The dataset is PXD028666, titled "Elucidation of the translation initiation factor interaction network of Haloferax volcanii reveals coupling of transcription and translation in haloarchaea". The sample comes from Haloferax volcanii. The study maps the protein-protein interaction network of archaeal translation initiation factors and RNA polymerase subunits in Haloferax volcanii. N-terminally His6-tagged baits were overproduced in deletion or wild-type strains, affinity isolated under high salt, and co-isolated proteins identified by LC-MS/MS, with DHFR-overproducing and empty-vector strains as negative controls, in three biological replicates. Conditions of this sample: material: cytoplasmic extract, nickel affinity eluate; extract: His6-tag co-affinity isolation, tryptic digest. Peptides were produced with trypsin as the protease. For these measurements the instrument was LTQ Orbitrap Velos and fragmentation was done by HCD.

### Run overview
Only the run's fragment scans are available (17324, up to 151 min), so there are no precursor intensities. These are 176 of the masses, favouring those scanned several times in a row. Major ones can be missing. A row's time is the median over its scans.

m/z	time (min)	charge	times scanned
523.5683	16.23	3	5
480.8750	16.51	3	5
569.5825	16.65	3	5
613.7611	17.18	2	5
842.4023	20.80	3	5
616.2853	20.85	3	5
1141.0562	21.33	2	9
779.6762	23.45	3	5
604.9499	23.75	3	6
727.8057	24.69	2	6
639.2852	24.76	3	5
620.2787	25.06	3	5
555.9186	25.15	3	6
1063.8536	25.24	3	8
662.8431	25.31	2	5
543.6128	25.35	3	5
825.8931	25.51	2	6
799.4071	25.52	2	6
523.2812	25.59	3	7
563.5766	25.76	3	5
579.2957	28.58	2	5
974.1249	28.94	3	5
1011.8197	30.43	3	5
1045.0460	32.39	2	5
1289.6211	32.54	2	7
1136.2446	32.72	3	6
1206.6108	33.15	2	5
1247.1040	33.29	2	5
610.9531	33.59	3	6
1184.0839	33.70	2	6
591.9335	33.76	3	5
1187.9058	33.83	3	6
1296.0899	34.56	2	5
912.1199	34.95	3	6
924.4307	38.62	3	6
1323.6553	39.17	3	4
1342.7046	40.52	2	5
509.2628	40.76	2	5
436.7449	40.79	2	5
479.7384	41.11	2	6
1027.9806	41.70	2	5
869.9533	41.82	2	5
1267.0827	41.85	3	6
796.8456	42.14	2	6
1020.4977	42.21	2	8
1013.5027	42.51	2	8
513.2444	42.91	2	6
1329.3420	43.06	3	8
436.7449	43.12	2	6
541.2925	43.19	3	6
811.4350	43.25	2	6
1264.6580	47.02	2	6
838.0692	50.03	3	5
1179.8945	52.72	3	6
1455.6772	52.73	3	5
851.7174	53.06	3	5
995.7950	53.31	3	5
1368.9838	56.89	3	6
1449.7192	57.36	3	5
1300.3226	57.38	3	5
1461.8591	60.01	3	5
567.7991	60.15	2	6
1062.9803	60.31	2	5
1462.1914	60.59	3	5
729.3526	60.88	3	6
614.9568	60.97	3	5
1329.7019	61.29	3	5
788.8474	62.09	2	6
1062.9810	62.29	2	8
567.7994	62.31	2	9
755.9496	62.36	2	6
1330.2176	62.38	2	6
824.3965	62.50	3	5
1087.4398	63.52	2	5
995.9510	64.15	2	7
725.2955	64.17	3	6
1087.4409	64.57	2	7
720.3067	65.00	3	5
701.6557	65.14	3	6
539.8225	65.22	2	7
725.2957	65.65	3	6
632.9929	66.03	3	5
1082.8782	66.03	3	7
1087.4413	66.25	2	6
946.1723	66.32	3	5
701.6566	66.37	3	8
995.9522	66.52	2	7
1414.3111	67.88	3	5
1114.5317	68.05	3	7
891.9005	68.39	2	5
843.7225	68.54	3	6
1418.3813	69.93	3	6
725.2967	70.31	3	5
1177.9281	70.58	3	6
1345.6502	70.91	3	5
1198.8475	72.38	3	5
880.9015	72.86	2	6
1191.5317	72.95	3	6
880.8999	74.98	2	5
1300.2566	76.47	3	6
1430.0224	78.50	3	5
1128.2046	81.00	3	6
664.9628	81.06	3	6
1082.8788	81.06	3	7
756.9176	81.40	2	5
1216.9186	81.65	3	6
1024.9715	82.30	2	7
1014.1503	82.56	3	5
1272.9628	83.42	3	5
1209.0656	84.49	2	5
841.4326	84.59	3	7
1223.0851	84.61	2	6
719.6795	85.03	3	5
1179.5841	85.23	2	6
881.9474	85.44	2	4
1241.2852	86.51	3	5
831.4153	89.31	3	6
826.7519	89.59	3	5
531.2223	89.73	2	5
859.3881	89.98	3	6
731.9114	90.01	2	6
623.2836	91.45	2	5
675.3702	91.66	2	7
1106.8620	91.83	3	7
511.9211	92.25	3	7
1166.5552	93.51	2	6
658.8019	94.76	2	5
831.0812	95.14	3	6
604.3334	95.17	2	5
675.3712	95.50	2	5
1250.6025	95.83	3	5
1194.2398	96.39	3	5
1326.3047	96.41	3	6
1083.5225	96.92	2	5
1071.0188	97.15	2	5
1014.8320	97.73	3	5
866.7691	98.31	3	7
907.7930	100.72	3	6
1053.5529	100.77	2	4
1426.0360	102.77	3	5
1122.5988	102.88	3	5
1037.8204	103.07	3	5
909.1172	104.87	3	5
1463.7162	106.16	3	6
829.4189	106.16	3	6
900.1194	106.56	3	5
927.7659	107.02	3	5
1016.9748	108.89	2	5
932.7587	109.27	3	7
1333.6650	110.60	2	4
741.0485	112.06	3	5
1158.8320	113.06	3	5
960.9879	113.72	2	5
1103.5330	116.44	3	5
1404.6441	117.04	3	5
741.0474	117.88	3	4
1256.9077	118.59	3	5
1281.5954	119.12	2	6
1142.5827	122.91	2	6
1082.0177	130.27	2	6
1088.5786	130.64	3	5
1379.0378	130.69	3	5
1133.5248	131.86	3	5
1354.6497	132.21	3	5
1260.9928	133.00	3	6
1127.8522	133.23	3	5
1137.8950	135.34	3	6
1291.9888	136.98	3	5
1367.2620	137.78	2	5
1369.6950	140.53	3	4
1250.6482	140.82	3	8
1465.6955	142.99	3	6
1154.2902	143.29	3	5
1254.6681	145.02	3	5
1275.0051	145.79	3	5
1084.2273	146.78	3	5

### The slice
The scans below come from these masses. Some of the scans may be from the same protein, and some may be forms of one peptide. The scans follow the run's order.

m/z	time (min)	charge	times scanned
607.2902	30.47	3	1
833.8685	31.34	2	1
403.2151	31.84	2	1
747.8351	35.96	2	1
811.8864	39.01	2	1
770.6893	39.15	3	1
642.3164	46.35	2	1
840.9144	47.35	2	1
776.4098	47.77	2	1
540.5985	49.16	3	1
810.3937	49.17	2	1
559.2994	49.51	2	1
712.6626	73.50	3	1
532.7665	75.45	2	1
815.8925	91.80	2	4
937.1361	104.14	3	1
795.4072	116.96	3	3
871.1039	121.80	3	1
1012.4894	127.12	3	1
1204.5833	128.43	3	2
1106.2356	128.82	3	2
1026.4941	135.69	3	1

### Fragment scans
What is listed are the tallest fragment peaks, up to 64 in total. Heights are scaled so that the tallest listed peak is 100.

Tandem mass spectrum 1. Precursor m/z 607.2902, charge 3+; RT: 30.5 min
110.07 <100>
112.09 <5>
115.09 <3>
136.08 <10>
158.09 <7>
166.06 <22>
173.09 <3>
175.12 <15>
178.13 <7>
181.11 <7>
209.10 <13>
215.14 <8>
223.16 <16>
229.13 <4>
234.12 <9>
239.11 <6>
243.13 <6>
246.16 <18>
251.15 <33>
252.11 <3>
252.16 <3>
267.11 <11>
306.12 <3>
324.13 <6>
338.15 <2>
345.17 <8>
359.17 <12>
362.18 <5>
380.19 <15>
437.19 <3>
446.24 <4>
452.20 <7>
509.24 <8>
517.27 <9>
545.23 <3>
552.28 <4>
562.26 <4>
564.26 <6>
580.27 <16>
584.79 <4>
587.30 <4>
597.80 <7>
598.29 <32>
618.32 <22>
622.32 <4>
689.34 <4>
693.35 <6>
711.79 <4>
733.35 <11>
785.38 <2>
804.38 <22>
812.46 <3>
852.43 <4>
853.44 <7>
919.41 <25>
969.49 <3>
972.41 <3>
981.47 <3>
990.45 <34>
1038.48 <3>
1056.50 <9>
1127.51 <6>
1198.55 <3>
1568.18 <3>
Fragment annotation: 110.07: imm H | 112.09: imm R-NH3 | 158.09: y1-NH3+ | 173.09: int. TA | 175.12: y1+ | 181.11: int. AH-CO | 209.10: int. AH | 215.14: int. EL-CO | 223.16: a2+ | 229.13: y2-NH3+ | 239.11: int. HE-CO | 243.13: int. EL | 246.16: y2+ | 251.15: b2+ | 267.11: int. HE | 324.13: int. HAD | 338.15: int. EAH | 362.18: b3-H2O+ | 380.19: b3+ | 446.24: y4+ | 509.24: int. HELE | 517.27: y5+ | 564.26: y11++ | 618.32: y6+ | 622.32: b5+ | 693.35: b6+ | 733.35: y7+ | 804.38: y8+ | 919.41: y9+ | 990.45: y10+ | 1127.51: y11+ | 1198.55: y12+
Rank 1: LHELEAHADADTAAEAR (0.99)

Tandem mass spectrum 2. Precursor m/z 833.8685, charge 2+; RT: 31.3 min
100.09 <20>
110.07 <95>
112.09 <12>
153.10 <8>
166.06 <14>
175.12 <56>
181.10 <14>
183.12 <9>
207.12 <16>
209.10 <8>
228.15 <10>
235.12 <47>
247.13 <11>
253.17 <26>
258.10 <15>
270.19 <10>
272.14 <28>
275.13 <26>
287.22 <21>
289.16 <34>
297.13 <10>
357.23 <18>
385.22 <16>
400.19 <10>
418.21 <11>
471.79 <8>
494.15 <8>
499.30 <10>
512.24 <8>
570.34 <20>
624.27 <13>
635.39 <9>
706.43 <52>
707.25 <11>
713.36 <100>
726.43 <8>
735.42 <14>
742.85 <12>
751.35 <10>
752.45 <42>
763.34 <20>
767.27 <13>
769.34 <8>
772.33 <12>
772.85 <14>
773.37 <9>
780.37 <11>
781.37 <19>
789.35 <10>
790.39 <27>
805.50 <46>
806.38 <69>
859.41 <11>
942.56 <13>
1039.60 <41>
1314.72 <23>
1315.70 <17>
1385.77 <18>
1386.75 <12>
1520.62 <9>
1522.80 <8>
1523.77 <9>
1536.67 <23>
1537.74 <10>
Fragment annotation: none made
Rank 1: unassigned

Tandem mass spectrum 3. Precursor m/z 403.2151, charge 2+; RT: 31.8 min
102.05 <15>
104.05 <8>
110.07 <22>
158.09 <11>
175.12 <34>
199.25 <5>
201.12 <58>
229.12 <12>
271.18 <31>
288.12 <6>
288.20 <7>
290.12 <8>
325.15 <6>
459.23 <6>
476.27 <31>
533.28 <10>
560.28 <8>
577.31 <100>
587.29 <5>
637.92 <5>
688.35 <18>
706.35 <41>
Fragment annotation: 102.05: imm E | 104.05: imm M | 158.09: y1-NH3+ | 175.12: y1+ | 201.12: a2+ | 229.12: b2+ | 271.18: y2-NH3+ | 288.20: y2+ | 290.12: int. TGM | 459.23: y4-NH3+ | 476.27: y4+ | 560.28: y5-NH3+ | 577.31: y5+ | 688.35: y6-H2O+ | 706.35: y6+
Rank 1: VETGMLR (0.99)

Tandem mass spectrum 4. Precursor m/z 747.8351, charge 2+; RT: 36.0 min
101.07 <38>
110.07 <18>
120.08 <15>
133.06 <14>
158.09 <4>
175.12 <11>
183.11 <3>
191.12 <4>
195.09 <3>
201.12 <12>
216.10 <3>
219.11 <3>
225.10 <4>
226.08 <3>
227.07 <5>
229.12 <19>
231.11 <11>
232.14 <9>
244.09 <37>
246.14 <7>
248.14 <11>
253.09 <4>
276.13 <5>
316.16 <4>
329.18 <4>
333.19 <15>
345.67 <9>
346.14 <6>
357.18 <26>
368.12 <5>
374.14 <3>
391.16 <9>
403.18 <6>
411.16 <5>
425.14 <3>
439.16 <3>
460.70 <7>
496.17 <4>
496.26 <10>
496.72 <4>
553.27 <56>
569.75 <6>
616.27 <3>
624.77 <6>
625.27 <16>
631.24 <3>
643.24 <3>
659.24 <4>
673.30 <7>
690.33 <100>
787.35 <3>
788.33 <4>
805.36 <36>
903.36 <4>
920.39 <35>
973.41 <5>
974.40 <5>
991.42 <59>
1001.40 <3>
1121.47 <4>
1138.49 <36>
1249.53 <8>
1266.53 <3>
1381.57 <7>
Fragment annotation: 101.07: imm Q | 110.07: imm H | 120.08: imm F | 158.09: y1-NH3+ | 175.12: y1+ | 191.12: int. FA-CO | 195.09: int. HG | 201.12: a2+ | 216.10: int. DQ-CO | 219.11: int. FA | 225.10: int. DH-CO | 229.12: b2+ | 232.14: y2+ | 244.09: int. DQ | 248.14: int. QF-CO | 253.09: int. DH | 276.13: int. QF | 316.16: y3-NH3+ | 329.18: a3+ | 333.19: y3+ | 345.67: y6++ | 357.18: b3+ | 368.12: int. DDH | 391.16: int. DQF | 403.18: y7++ | 425.14: int. DDHG | 439.16: int. ADDH | 460.70: y8++ | 553.27: y5+ | 569.75: y10++ | 624.77: y11-H2O++ | 625.27: y11-NH3++ | 673.30: y6-NH3+ | 690.33: y6+ | 787.35: y7-H2O+ | 788.33: y7-NH3+ | 805.36: y7+ | 903.36: y8-NH3+ | 920.39: y8+ | 973.41: y9-H2O+ | 974.40: y9-NH3+ | 991.42: y9+ | 1121.47: y10-NH3+ | 1138.49: y10+ | 1249.53: y11-NH3+ | 1381.57: y12+
Rank 1: IDQFADDHGYTGR (0.99)

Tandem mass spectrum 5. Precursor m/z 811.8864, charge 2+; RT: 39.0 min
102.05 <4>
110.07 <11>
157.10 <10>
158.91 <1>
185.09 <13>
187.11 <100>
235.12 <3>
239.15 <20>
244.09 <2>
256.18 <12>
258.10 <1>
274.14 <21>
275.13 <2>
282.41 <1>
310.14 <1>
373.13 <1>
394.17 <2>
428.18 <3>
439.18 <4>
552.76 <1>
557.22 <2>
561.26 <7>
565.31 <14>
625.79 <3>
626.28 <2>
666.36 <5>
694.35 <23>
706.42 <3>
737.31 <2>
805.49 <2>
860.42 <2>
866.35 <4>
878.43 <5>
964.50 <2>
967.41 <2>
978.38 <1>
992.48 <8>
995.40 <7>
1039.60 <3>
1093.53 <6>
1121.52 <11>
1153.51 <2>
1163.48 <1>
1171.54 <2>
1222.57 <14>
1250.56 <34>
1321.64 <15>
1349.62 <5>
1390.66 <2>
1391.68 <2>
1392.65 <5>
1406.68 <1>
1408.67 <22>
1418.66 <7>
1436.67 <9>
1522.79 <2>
Fragment annotation: 102.05: imm E | 157.10: int. PS-CO | 185.09: int. PS | 187.11: y2+ | 239.15: b2-NH3+ | 244.09: int. NE | 256.18: b2+ | 274.14: y3+ | 310.14: int. PPD | 373.13: int. NEE | 428.18: int. EPSN | 439.18: int. PPDE | 557.22: int. PSNEE | 561.26: b10++ | 565.31: b5+ | 625.79: b11++ | 666.36: a6+ | 694.35: b6+ | 860.42: b8-H2O+ | 878.43: b8+ | 992.48: b9+ | 1093.53: a10+ | 1121.52: b10+ | 1222.57: a11+ | 1250.56: b11+ | 1321.64: a12+ | 1349.62: b12+ | 1408.67: a13+ | 1418.66: b13-H2O+ | 1436.67: b13+
Rank 1: VRPPDEPSNEEVSPA (0.99)

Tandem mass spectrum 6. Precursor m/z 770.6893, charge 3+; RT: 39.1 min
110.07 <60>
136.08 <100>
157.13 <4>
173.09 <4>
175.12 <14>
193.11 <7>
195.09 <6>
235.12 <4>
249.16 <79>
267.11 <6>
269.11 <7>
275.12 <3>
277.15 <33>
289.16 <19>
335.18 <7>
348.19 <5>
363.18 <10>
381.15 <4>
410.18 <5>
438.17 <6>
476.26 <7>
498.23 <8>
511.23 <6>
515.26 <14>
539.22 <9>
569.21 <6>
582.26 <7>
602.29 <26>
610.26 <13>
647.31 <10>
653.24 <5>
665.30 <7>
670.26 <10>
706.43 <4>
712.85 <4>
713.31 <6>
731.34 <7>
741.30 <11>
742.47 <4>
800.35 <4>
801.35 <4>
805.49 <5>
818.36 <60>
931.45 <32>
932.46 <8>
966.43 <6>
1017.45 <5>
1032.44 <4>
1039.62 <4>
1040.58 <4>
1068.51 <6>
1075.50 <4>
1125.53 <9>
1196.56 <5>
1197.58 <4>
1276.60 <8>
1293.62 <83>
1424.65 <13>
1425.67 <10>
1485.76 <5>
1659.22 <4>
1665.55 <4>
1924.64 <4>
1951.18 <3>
Fragment annotation: 110.07: imm H | 136.08: imm Y | 173.09: int. AT | 175.12: y1+ | 195.09: int. GH | 249.16: a2+ | 267.11: int. EH | 269.11: int. HM | 277.15: b2+ | 289.16: y2+ | 348.19: b3+ | 363.18: int. PAGH | 381.15: int. NEH | 438.17: int. GNEH | 476.26: int. PAGHI | 498.23: y4-NH3+ | 515.26: y4+ | 602.29: y5+ | 647.31: y12++ | 713.31: y6-H2O+ | 800.35: y7-H2O+ | 818.36: y7+ | 931.45: y8+ | 1017.45: b9+ | 1068.51: y9+ | 1125.53: y10+ | 1196.56: y11+ | 1276.60: y12-NH3+ | 1293.62: y12+ | 1424.65: y13+
Rank 1: YLATGNEHMPAGHISESPENR (0.99)

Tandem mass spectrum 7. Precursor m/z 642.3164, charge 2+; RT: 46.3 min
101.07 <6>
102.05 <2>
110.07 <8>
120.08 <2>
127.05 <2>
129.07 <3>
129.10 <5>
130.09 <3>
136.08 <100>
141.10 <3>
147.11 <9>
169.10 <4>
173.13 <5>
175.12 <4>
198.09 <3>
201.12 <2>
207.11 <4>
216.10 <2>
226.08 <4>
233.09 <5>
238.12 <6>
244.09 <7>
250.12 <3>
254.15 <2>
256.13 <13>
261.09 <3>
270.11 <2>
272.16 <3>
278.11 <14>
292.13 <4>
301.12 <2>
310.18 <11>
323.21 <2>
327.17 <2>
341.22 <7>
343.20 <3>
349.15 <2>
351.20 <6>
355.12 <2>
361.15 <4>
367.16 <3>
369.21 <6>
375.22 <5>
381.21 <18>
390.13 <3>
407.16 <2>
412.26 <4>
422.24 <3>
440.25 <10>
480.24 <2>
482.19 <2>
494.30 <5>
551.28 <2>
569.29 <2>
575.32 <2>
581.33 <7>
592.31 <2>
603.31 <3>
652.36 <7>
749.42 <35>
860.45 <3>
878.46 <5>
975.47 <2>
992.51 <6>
Fragment annotation: 101.07: a2+ | 102.05: imm E | 129.07: b2+ | 129.10: y1-H2O+ | 130.09: y1-NH3+ | 136.08: imm Y | 141.10: int. PA-CO | 147.11: y1+ | 169.10: int. PA | 173.13: int. SI-CO | 201.12: int. SI | 216.10: int. NE-CO | 226.08: int. NE-H2O | 238.12: int. PAS-H2O | 244.09: int. NE | 250.12: int. YN-CO | 254.15: int. ASI-H2O | 256.13: int. PAS | 272.16: int. ASI | 278.11: int. YN | 292.13: b3+ | 310.18: y2+ | 343.20: int. ASIA | 349.15: int. AYN | 369.21: int. PASI | 375.22: y7++ | 381.21: y3+ | 407.16: int. YNE | 440.25: int. PASIA | 494.30: y4+ | 581.33: y5+ | 603.31: int. PASIAY | 652.36: y6+ | 749.42: y7+ | 860.45: y8-H2O+ | 878.46: y8+ | 975.47: y9-NH3+ | 992.51: y9+
Rank 1: GAYNEPASIAYK (0.99)

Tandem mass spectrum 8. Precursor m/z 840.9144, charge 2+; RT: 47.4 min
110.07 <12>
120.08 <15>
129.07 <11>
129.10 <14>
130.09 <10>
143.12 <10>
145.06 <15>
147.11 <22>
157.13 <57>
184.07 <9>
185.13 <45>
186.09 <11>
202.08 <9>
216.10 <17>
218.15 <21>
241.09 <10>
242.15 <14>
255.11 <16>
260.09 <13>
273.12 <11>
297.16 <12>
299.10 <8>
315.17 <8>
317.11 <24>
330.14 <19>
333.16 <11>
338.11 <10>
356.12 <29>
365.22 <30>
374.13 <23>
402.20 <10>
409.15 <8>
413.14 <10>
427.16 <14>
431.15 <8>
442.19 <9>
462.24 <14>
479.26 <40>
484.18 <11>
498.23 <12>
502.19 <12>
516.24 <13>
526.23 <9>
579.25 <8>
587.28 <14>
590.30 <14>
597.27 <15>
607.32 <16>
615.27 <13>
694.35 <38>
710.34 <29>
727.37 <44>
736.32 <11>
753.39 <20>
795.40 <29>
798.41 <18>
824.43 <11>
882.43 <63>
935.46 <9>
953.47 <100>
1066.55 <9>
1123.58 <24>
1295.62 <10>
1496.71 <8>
Fragment annotation: 120.08: imm F | 129.07: int. AG | 129.10: y1-H2O+ | 130.09: y1-NH3+ | 145.06: int. GS | 147.11: y1+ | 157.13: a2+ | 184.07: int. GGS-H2O | 185.13: b2+ | 186.09: int. AGG | 202.08: int. GGS | 216.10: int. SQ | 218.15: y2+ | 242.15: b3+ | 260.09: int. SGD | 273.12: int. AGGS | 317.11: int. GSGD | 330.14: int. SQN | 333.16: int. NFA | 365.22: y3+ | 462.24: y4-NH3+ | 479.26: y4+ | 587.28: a8+ | 590.30: y5-NH3+ | 597.27: b8-H2O+ | 607.32: y5+ | 615.27: b8+ | 694.35: y6+ | 710.34: b9-H2O+ | 795.40: y7+ | 882.43: y8+ | 935.46: y9-H2O+ | 953.47: y9+ | 1066.55: y10+ | 1123.58: y11+ | 1295.62: y13+ | 1496.71: y16+
Rank 1: IAGGSGDGIASTSQNFAK (0.99)

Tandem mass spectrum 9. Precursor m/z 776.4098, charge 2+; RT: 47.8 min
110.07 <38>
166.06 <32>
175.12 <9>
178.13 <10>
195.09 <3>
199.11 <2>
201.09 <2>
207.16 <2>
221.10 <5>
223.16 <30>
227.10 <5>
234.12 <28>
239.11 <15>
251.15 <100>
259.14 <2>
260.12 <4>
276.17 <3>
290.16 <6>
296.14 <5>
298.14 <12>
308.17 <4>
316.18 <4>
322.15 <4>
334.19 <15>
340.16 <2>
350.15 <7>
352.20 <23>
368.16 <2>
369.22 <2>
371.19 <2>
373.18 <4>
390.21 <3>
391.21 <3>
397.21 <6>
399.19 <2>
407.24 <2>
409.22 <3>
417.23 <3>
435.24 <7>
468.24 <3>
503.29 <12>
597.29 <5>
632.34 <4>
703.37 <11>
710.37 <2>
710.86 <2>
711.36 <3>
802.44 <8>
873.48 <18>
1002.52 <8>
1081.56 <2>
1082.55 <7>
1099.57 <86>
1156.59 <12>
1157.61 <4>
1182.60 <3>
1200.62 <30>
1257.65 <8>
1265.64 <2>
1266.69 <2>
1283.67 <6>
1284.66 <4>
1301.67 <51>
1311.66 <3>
Fragment annotation: 110.07: imm H | 175.12: y1+ | 199.11: int. TP | 201.09: int. EA | 221.10: int. HT-H2O | 223.16: a2+ | 227.10: int. PE | 239.11: int. HT | 251.15: b2+ | 259.14: y2-NH3+ | 276.17: y2+ | 298.14: int. PEA | 322.15: int. HTT-H2O | 334.19: b3-H2O+ | 340.16: int. HTT | 352.20: b3+ | 371.19: int. EAVA | 373.18: y3-NH3+ | 390.21: y3+ | 397.21: int. PEAV | 399.19: int. TPEA | 435.24: b4-H2O+ | 468.24: int. PEAVA | 503.29: y4+ | 597.29: int. PEAVAE | 632.34: y5+ | 703.37: y6+ | 710.86: y13-H2O++ | 802.44: y7+ | 873.48: y8+ | 1002.52: y9+ | 1081.56: y10-H2O+ | 1082.55: y10-NH3+ | 1099.57: y10+ | 1200.62: y11+ | 1283.67: y12-H2O+ | 1301.67: y12+
Rank 1: LHTTPEAVAELNTR (0.99)

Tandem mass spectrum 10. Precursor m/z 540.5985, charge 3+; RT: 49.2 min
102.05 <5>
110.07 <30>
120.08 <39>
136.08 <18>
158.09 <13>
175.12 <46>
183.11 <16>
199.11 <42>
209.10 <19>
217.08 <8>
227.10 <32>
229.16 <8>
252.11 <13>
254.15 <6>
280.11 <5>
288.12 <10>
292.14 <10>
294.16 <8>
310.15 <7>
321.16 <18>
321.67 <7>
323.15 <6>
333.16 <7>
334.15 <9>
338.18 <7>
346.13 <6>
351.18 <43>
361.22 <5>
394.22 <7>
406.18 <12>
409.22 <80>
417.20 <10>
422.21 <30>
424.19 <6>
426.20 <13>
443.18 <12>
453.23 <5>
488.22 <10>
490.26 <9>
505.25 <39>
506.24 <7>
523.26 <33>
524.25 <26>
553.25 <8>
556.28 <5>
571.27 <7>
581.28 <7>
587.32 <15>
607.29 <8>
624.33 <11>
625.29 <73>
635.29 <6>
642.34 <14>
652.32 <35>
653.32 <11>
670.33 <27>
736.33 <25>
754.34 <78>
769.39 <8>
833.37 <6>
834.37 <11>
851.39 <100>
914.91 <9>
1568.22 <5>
Fragment annotation: 102.05: imm E | 110.07: imm H | 120.08: imm F | 136.08: imm Y | 158.09: y1-NH3+ | 175.12: y1+ | 199.11: int. PE-CO | 209.10: int. HA | 217.08: int. TD | 227.10: int. PE | 252.11: int. NH | 288.12: int. TDA | 292.14: int. HAT-H2O | 310.15: int. HAT | 321.16: y2-NH3+ | 323.15: int. NHA | 333.16: b3-H2O+ | 334.15: b3-NH3+ | 338.18: y2+ | 346.13: int. ETD | 351.18: b3+ | 394.22: a4+ | 409.22: y3+ | 417.20: y7-H2O++ | 422.21: b4+ | 424.19: int. NHAT | 426.20: y7++ | 443.18: int. PETD | 505.25: b5-H2O+ | 506.24: b5-NH3+ | 523.26: b5+ | 524.25: y4+ | 625.29: y5+ | 642.34: a6+ | 652.32: b6-H2O+ | 670.33: b6+ | 736.33: y6-H2O+ | 754.34: y6+ | 833.37: y7-H2O+ | 851.39: y7+
Rank 1: VNHATFVPETDAYR (0.99)

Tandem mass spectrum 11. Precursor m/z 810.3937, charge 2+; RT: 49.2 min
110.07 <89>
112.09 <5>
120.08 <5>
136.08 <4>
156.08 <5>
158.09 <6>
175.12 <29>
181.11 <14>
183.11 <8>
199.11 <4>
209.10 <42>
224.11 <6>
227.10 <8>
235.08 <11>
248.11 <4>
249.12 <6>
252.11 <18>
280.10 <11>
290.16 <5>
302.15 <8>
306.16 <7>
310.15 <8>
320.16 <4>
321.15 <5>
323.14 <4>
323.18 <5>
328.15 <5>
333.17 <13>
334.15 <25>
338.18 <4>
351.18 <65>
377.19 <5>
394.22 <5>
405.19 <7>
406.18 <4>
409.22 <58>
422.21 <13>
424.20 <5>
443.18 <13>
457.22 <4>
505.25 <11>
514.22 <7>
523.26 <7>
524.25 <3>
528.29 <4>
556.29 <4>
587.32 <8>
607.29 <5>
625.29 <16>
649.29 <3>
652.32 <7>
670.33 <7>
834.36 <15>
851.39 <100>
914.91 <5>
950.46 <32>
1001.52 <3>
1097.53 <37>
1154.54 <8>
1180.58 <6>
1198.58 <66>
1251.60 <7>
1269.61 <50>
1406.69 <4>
The same neutral mass as scan 10, in a different charge state and at about the same time. Shared peaks include that scan's b5+, b6+, y1+, y2+, y3+, y4+, y5+ and y7+.
Fragment annotation: 110.07: imm H | 112.09: imm R-NH3 | 120.08: imm F | 136.08: imm Y | 158.09: y1-NH3+ | 175.12: y1+ | 181.11: int. HA-CO | 199.11: int. PE-CO | 209.10: int. HA | 224.11: int. NH-CO | 227.10: int. PE | 249.12: int. TF | 252.11: int. NH | 310.15: int. HAT | 321.15: y2-NH3+ | 323.14: int. NHA | 323.18: a3+ | 328.15: int. PET | 333.17: b3-H2O+ | 334.15: b3-NH3+ | 338.18: y2+ | 351.18: b3+ | 394.22: a4+ | 405.19: b4-NH3+ | 409.22: y3+ | 422.21: b4+ | 443.18: int. PETD | 457.22: int. HATF | 505.25: b5-H2O+ | 514.22: int. PETDA | 523.26: b5+ | 524.25: y4+ | 607.29: y5-H2O+ | 625.29: y5+ | 652.32: b6-H2O+ | 670.33: b6+ | 834.36: y7-NH3+ | 851.39: y7+ | 950.46: y8+ | 1097.53: y9+ | 1198.58: y10+ | 1251.60: y11-H2O+ | 1269.61: y11+
Rank 1: VNHATFVPETDAYR (0.99)

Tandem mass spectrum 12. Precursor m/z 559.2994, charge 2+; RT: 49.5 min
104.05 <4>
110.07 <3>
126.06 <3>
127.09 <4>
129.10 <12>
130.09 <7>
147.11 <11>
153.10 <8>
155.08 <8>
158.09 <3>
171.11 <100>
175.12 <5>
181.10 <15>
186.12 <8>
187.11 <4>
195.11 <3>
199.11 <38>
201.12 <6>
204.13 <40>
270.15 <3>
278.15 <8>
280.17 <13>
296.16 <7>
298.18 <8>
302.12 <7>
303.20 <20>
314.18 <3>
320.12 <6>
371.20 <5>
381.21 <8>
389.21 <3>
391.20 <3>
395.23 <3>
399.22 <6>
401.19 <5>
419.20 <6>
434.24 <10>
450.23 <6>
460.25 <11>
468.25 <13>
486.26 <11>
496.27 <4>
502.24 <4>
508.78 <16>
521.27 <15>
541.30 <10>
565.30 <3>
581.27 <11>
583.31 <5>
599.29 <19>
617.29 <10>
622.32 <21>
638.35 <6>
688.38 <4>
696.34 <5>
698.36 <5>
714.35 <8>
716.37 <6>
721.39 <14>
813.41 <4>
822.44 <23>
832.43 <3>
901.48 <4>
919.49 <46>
Fragment annotation: 104.05: imm M | 129.10: y1-H2O+ | 130.09: y1-NH3+ | 147.11: y1+ | 171.11: a2+ | 181.10: b2-H2O+ | 186.12: y2-H2O+ | 187.11: y2-NH3+ | 195.11: int. PP | 199.11: b2+ | 201.12: int. TV | 204.13: y2+ | 278.15: b3-H2O+ | 280.17: int. PTV-H2O | 296.16: b3+ | 298.18: int. PTV | 302.12: int. TSM-H2O | 303.20: y3+ | 320.12: int. TSM | 389.21: int. TVTS | 395.23: int. PPTV | 399.22: int. PTVT | 419.20: int. VTSM | 434.24: y4+ | 460.25: y9++ | 486.26: int. PTVTS | 496.27: b5+ | 508.78: y10++ | 521.27: y5+ | 583.31: int. PPTVTS | 617.29: int. PTVTSM | 622.32: y6+ | 721.39: y7+ | 822.44: y8+ | 901.48: y9-H2O+ | 919.49: y9+
Rank 1: TPPTVTSMVGK (0.99)

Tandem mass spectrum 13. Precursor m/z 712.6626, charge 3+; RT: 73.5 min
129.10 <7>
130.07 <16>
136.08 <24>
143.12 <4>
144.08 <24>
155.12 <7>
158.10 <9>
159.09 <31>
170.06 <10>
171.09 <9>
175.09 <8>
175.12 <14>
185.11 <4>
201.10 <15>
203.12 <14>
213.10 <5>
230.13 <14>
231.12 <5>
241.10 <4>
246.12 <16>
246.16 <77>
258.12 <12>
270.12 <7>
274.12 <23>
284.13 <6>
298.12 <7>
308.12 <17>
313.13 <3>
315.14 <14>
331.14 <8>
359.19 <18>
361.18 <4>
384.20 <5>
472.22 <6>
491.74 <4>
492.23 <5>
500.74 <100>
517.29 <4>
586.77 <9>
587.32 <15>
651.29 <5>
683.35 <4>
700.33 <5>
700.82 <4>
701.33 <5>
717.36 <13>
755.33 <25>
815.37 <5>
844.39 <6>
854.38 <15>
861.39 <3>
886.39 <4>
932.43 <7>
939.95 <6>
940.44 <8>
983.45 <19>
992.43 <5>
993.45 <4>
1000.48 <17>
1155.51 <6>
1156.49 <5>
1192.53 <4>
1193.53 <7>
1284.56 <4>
Fragment annotation: none made
Rank 1: unidentified

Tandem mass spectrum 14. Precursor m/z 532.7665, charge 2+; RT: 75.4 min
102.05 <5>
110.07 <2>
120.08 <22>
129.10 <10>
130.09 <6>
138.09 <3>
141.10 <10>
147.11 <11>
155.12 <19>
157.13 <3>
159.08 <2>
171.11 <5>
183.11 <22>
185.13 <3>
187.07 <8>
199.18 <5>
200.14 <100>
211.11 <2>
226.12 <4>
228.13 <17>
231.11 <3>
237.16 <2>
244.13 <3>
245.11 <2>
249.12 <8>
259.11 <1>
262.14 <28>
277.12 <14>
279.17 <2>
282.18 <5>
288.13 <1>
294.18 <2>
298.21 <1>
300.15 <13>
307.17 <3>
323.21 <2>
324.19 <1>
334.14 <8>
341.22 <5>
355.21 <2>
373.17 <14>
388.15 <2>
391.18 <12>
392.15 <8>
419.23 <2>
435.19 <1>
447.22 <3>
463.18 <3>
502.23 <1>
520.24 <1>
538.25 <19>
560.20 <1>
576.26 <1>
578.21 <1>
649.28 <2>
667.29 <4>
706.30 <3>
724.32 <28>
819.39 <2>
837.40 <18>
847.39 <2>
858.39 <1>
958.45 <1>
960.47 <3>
Fragment annotation: 102.05: imm E | 120.08: imm F | 129.10: y1-H2O+ | 130.09: y1-NH3+ | 147.11: y1+ | 159.08: int. GE-CO | 171.11: int. LG | 187.07: int. GE | 200.14: a2+ | 211.11: b2-NH3+ | 228.13: b2+ | 244.13: y2-H2O+ | 245.11: y2-NH3+ | 249.12: int. EF-CO | 259.11: int. EF-H2O | 262.14: y2+ | 277.12: int. EF | 300.15: int. LGE | 323.21: b3-H2O+ | 324.19: b3-NH3+ | 334.14: int. GEF | 341.22: b3+ | 373.17: y3-H2O+ | 391.18: y3+ | 392.15: int. FED | 447.22: int. LGEF | 463.18: int. GEFE | 520.24: y4-H2O+ | 538.25: y4+ | 649.28: y5-H2O+ | 667.29: y5+ | 706.30: y6-H2O+ | 724.32: y6+ | 819.39: y7-H2O+ | 837.40: y7+
Rank 1: NLLGEFEDK (0.99)

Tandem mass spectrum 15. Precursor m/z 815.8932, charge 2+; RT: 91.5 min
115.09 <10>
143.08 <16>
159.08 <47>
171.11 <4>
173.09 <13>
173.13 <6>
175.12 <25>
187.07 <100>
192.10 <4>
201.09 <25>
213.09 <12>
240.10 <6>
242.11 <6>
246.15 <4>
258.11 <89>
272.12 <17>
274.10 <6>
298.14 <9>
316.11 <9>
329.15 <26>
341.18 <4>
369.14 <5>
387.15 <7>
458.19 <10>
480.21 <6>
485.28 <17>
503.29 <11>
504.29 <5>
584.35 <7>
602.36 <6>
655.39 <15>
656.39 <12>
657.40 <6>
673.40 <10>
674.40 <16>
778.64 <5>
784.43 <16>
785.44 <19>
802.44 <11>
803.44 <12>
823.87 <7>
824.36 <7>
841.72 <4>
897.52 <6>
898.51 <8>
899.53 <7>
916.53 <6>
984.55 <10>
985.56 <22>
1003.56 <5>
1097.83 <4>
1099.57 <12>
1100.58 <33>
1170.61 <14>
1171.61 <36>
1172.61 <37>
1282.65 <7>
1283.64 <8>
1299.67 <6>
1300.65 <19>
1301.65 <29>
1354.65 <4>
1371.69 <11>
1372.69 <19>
Fragment annotation: none made
Rank 1: not identified

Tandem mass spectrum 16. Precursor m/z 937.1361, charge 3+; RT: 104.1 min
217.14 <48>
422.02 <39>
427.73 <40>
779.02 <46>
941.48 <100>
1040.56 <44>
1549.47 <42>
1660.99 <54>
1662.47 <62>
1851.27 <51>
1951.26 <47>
Fragment annotation: 217.14: a2+ | 427.73: y7++ | 941.48: y8+ | 1040.56: y9+
Rank 1: MIPPIANNFVAGETADGAVSHVESLNR (0.60)

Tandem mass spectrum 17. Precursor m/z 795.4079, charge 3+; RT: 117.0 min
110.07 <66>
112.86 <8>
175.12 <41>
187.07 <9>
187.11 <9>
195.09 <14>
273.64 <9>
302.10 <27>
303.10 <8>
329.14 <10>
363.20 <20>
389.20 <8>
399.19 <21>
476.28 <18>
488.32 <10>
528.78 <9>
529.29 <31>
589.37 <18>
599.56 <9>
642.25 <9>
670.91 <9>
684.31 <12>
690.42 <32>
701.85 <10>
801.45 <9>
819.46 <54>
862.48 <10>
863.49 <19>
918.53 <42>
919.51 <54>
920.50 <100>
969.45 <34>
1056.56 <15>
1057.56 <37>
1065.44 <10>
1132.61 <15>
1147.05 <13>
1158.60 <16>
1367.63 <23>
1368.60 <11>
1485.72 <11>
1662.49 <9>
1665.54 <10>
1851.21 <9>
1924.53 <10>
Fragment annotation: 110.07: imm H | 175.12: y1+ | 187.07: int. GE | 187.11: int. SV | 195.09: int. HG | 329.14: b3+ | 363.20: y3+ | 399.19: int. PSVD | 476.28: y4+ | 589.37: y5+ | 684.31: b13++ | 690.42: y6+ | 801.45: y7-H2O+ | 819.46: y7+ | 918.53: y8+ | 969.45: b9+ | 1132.61: y10+ | 1367.63: b13+
Rank 1: VNDFVAHGEPSVDVVETLISTR (0.99)

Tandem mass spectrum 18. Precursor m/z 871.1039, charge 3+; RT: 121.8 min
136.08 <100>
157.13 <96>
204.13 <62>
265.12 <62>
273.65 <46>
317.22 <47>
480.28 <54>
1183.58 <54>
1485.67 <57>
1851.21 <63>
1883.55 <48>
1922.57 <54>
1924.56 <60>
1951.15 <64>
Fragment annotation: 136.08: imm Y | 157.13: a2+ | 204.13: y2+ | 265.12: int. YT | 317.22: y3+ | 480.28: y4+ | 1183.58: y11+
Rank 1: AIYTLQMEQGPPVSTSDIAEYLGK (0.60)

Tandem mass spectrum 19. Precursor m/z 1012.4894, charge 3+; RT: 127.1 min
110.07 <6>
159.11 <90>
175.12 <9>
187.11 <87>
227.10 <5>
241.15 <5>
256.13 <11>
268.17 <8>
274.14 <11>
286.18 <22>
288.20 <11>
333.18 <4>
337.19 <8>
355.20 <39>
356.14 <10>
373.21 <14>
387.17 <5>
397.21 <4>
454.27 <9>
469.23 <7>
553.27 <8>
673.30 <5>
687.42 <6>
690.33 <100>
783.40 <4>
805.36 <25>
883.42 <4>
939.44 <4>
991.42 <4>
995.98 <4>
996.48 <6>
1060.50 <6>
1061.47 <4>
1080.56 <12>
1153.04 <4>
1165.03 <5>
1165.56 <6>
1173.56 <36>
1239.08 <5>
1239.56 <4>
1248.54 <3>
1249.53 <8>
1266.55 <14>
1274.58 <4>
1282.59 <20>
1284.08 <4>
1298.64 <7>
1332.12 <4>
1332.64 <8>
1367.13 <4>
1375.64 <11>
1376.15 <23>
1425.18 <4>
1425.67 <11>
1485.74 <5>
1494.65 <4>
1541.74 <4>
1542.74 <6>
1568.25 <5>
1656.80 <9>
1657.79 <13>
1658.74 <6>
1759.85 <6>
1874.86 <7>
Against scan 4, the neutral mass is about 1540.79 Da heavier. Recurring here: scan 4's y1+, y3+, y5+, y6+, y7+ and y9+.
Fragment annotation: 110.07: imm H | 159.11: a2+ | 175.12: y1+ | 187.11: b2+ | 227.10: int. PE | 256.13: int. SVS-H2O | 268.17: b3-H2O+ | 274.14: int. SVS | 286.18: b3+ | 333.18: y3+ | 355.20: b4-H2O+ | 356.14: int. PEE | 373.21: b4+ | 454.27: b5-H2O+ | 469.23: int. PEEL | 553.27: y5+ | 673.30: y6-NH3+ | 690.33: y6+ | 805.36: y7+ | 939.44: y16++ | 991.42: y9+ | 995.98: y17++ | 996.48: y17++ isotope | 1060.50: y18++ | 1165.03: b21-NH3++ | 1173.56: b21++ | 1239.08: y21++ | 1248.54: y11-H2O+ | 1249.53: y11-NH3+ | 1266.55: y11+ | 1282.59: y22++ | 1332.12: y23++ | 1367.13: y24-NH3++ | 1375.64: y24++ | 1376.15: y24++ isotope | 1425.18: y25++ | 1425.67: y25++ isotope | 1494.65: y13+
Rank 1: SVVSVSMPEELLNRIDQFADDHGYTGR (0.99)

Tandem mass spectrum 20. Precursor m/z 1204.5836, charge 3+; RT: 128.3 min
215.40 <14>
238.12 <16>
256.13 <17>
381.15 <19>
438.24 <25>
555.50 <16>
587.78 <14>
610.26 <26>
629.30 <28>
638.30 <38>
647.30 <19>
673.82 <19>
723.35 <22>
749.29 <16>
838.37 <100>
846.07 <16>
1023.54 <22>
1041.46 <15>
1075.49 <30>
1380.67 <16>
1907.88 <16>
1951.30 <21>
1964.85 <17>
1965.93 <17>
Fragment annotation: 381.15: b4+ | 587.78: b12-H2O++ | 610.26: b6+ | 638.30: b13-H2O++ | 647.30: b13++ | 673.82: b14-H2O++ | 723.35: b7+ | 838.37: b8+ | 1023.54: y9+ | 1075.49: b11-H2O+ | 1380.67: y12+ | 1907.88: y17+
Rank 1: DAGHTQLDPGTVTALAVGPAEDDEIDRVTGDLSLY (0.60)

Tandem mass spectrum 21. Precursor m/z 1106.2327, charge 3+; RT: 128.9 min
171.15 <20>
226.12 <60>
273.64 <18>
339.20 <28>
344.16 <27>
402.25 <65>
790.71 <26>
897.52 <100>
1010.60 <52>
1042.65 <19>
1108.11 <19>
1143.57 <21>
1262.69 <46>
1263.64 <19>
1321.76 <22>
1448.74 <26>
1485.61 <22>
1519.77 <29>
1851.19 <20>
Fragment annotation: 171.15: a2+ | 226.12: int. PQ | 339.20: int. PQI | 402.25: y4+ | 897.52: y9+ | 1010.60: y10+ | 1262.69: y12+ | 1448.74: y14+ | 1519.77: y15+
Rank 1: VVSGSGMPQISAVAEVADVAADHDIPVIADGGIR (0.60)

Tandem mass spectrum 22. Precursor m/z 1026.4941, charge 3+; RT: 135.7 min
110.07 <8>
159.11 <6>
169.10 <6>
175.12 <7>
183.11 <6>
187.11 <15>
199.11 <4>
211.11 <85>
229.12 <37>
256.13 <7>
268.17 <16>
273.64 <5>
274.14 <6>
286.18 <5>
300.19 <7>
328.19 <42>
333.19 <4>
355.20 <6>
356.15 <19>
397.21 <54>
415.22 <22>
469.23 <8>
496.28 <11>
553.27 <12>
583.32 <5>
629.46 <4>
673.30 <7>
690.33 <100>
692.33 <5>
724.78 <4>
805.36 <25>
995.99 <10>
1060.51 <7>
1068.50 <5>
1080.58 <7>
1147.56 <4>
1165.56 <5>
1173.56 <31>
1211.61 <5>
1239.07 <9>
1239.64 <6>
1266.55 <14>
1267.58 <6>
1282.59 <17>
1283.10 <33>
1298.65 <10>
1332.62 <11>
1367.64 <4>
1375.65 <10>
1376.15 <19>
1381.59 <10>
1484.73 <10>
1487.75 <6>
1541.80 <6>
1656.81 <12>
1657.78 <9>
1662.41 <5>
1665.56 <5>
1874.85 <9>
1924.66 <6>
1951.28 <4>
Relative to scan 19, this peptide measures about 42.01 Da heavier. Recurring here: scan 19's y6+, y7+, y11+, y17++, y18++, y21++, y22++ and y24++. Shifted by that mass: scan 19's b2+ to 229.12, b3+ to 328.19, b4+ to 415.22.
Fragment annotation: 110.07: imm H | 159.11: int. VS-CO | 169.10: int. VS-H2O | 175.12: y1+ | 187.11: int. VS | 211.11: b2-H2O+ | 229.12: b2+ | 256.13: int. SVS-H2O | 268.17: int. VVS-H2O | 274.14: int. SVS | 286.18: int. VVS | 300.19: a3+ | 328.19: b3+ | 333.19: y3+ | 356.15: int. PEE | 397.21: b4-H2O+ | 415.22: b4+ | 496.28: b5-H2O+ | 553.27: y5+ | 673.30: y6-NH3+ | 690.33: y6+ | 805.36: y7+ | 995.99: y17++ | 1060.51: y18++ | 1173.56: y20++ | 1239.07: y21++ | 1266.55: y11+ | 1282.59: y22++ | 1283.10: b23-NH3++ | 1375.65: y24++ | 1376.15: y24++ isotope | 1381.59: y12+
Rank 1: [Acetyl]-SVVSVSMPEELLNRIDQFADDHGYTGR (0.99)

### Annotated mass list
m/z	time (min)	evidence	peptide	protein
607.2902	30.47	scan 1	LHELEAHADADTAAEAR	hmgA
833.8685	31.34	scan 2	unassigned	-
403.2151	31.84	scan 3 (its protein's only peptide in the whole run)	VETGMLR	tef1a2 (rests on one peptide)
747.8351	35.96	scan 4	IDQFADDHGYTGR	nikR
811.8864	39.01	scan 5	VRPPDEPSNEEVSPA	MarR family transcriptional regulator (A0A558G7J6)
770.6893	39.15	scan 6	YLATGNEHMPAGHISESPENR	2-oxoglutarate synthase subunit KorA (A0A558G938)
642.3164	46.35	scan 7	GAYNEPASIAYK	proline dehydrogenase (A0A8T5CJN6)
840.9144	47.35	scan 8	IAGGSGDGIASTSQNFAK	2-oxoglutarate synthase subunit KorA (A0A558G938)
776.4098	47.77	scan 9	LHTTPEAVAELNTR	hmgA
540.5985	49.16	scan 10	VNHATFVPETDAYR	rpl30
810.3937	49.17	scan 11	VNHATFVPETDAYR	rpl30
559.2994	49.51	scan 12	TPPTVTSMVGK	MarR family transcriptional regulator (A0A558G7J6)
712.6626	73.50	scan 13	unassigned	-
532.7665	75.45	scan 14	NLLGEFEDK	nikR
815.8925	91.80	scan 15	unassigned	-
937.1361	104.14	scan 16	MIPPIANNFVAGETADGAVSHVESLNR (uncertain)	proline dehydrogenase (A0A8T5CJN6), if the peptide is right
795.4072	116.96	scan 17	VNDFVAHGEPSVDVVETLISTR	rpl30
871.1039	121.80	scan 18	AIYTLQMEQGPPVSTSDIAEYLGK (uncertain)	MarR family transcriptional regulator (A0A558G7J6), if the peptide is right
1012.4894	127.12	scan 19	SVVSVSMPEELLNRIDQFADDHGYTGR	nikR
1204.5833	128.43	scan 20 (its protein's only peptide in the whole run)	DAGHTQLDPGTVTALAVGPAEDDEIDRVTGDLSLY (uncertain)	pth, if the peptide is right (rests on one peptide)
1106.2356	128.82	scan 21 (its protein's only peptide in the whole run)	VVSGSGMPQISAVAEVADVAADHDIPVIADGGIR (uncertain)	guaB1, if the peptide is right (rests on one peptide)
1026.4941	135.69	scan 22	[Acetyl]-SVVSVSMPEELLNRIDQFADDHGYTGR	nikR

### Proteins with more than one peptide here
- Scans 1 and 9: 2 peptides of 3-hydroxy-3-methylglutaryl-coenzyme A reductase (hmgA, Q59468). These scans cover residues 18-34 and 258-271 of its 403 residues.
- Scans 4, 14, 19 and 22: 3 peptides of Putative nickel-responsive regulator (nikR, A0A558G1C1). These scans cover residues 2-28 and 38-46 of its 142 residues.
- Scans 5 and 12: 2 peptides of MarR family transcriptional regulator (FQA18_15705, A0A558G7J6). These scans cover residues 36-46 and 217-231 of its 231 residues. Scan 18 may belong here too.
- Scans 6 and 8: 2 peptides of 2-oxoglutarate synthase subunit KorA (FQA18_12820, A0A558G938). These scans cover residues 10-27 and 455-475 of its 631 residues.
- Scans 10, 11 and 17: 2 peptides of Large ribosomal subunit protein uL30 (rpl30, A0A8T5CUY6). These scans cover residues 29-42 and 48-69 of its 154 residues.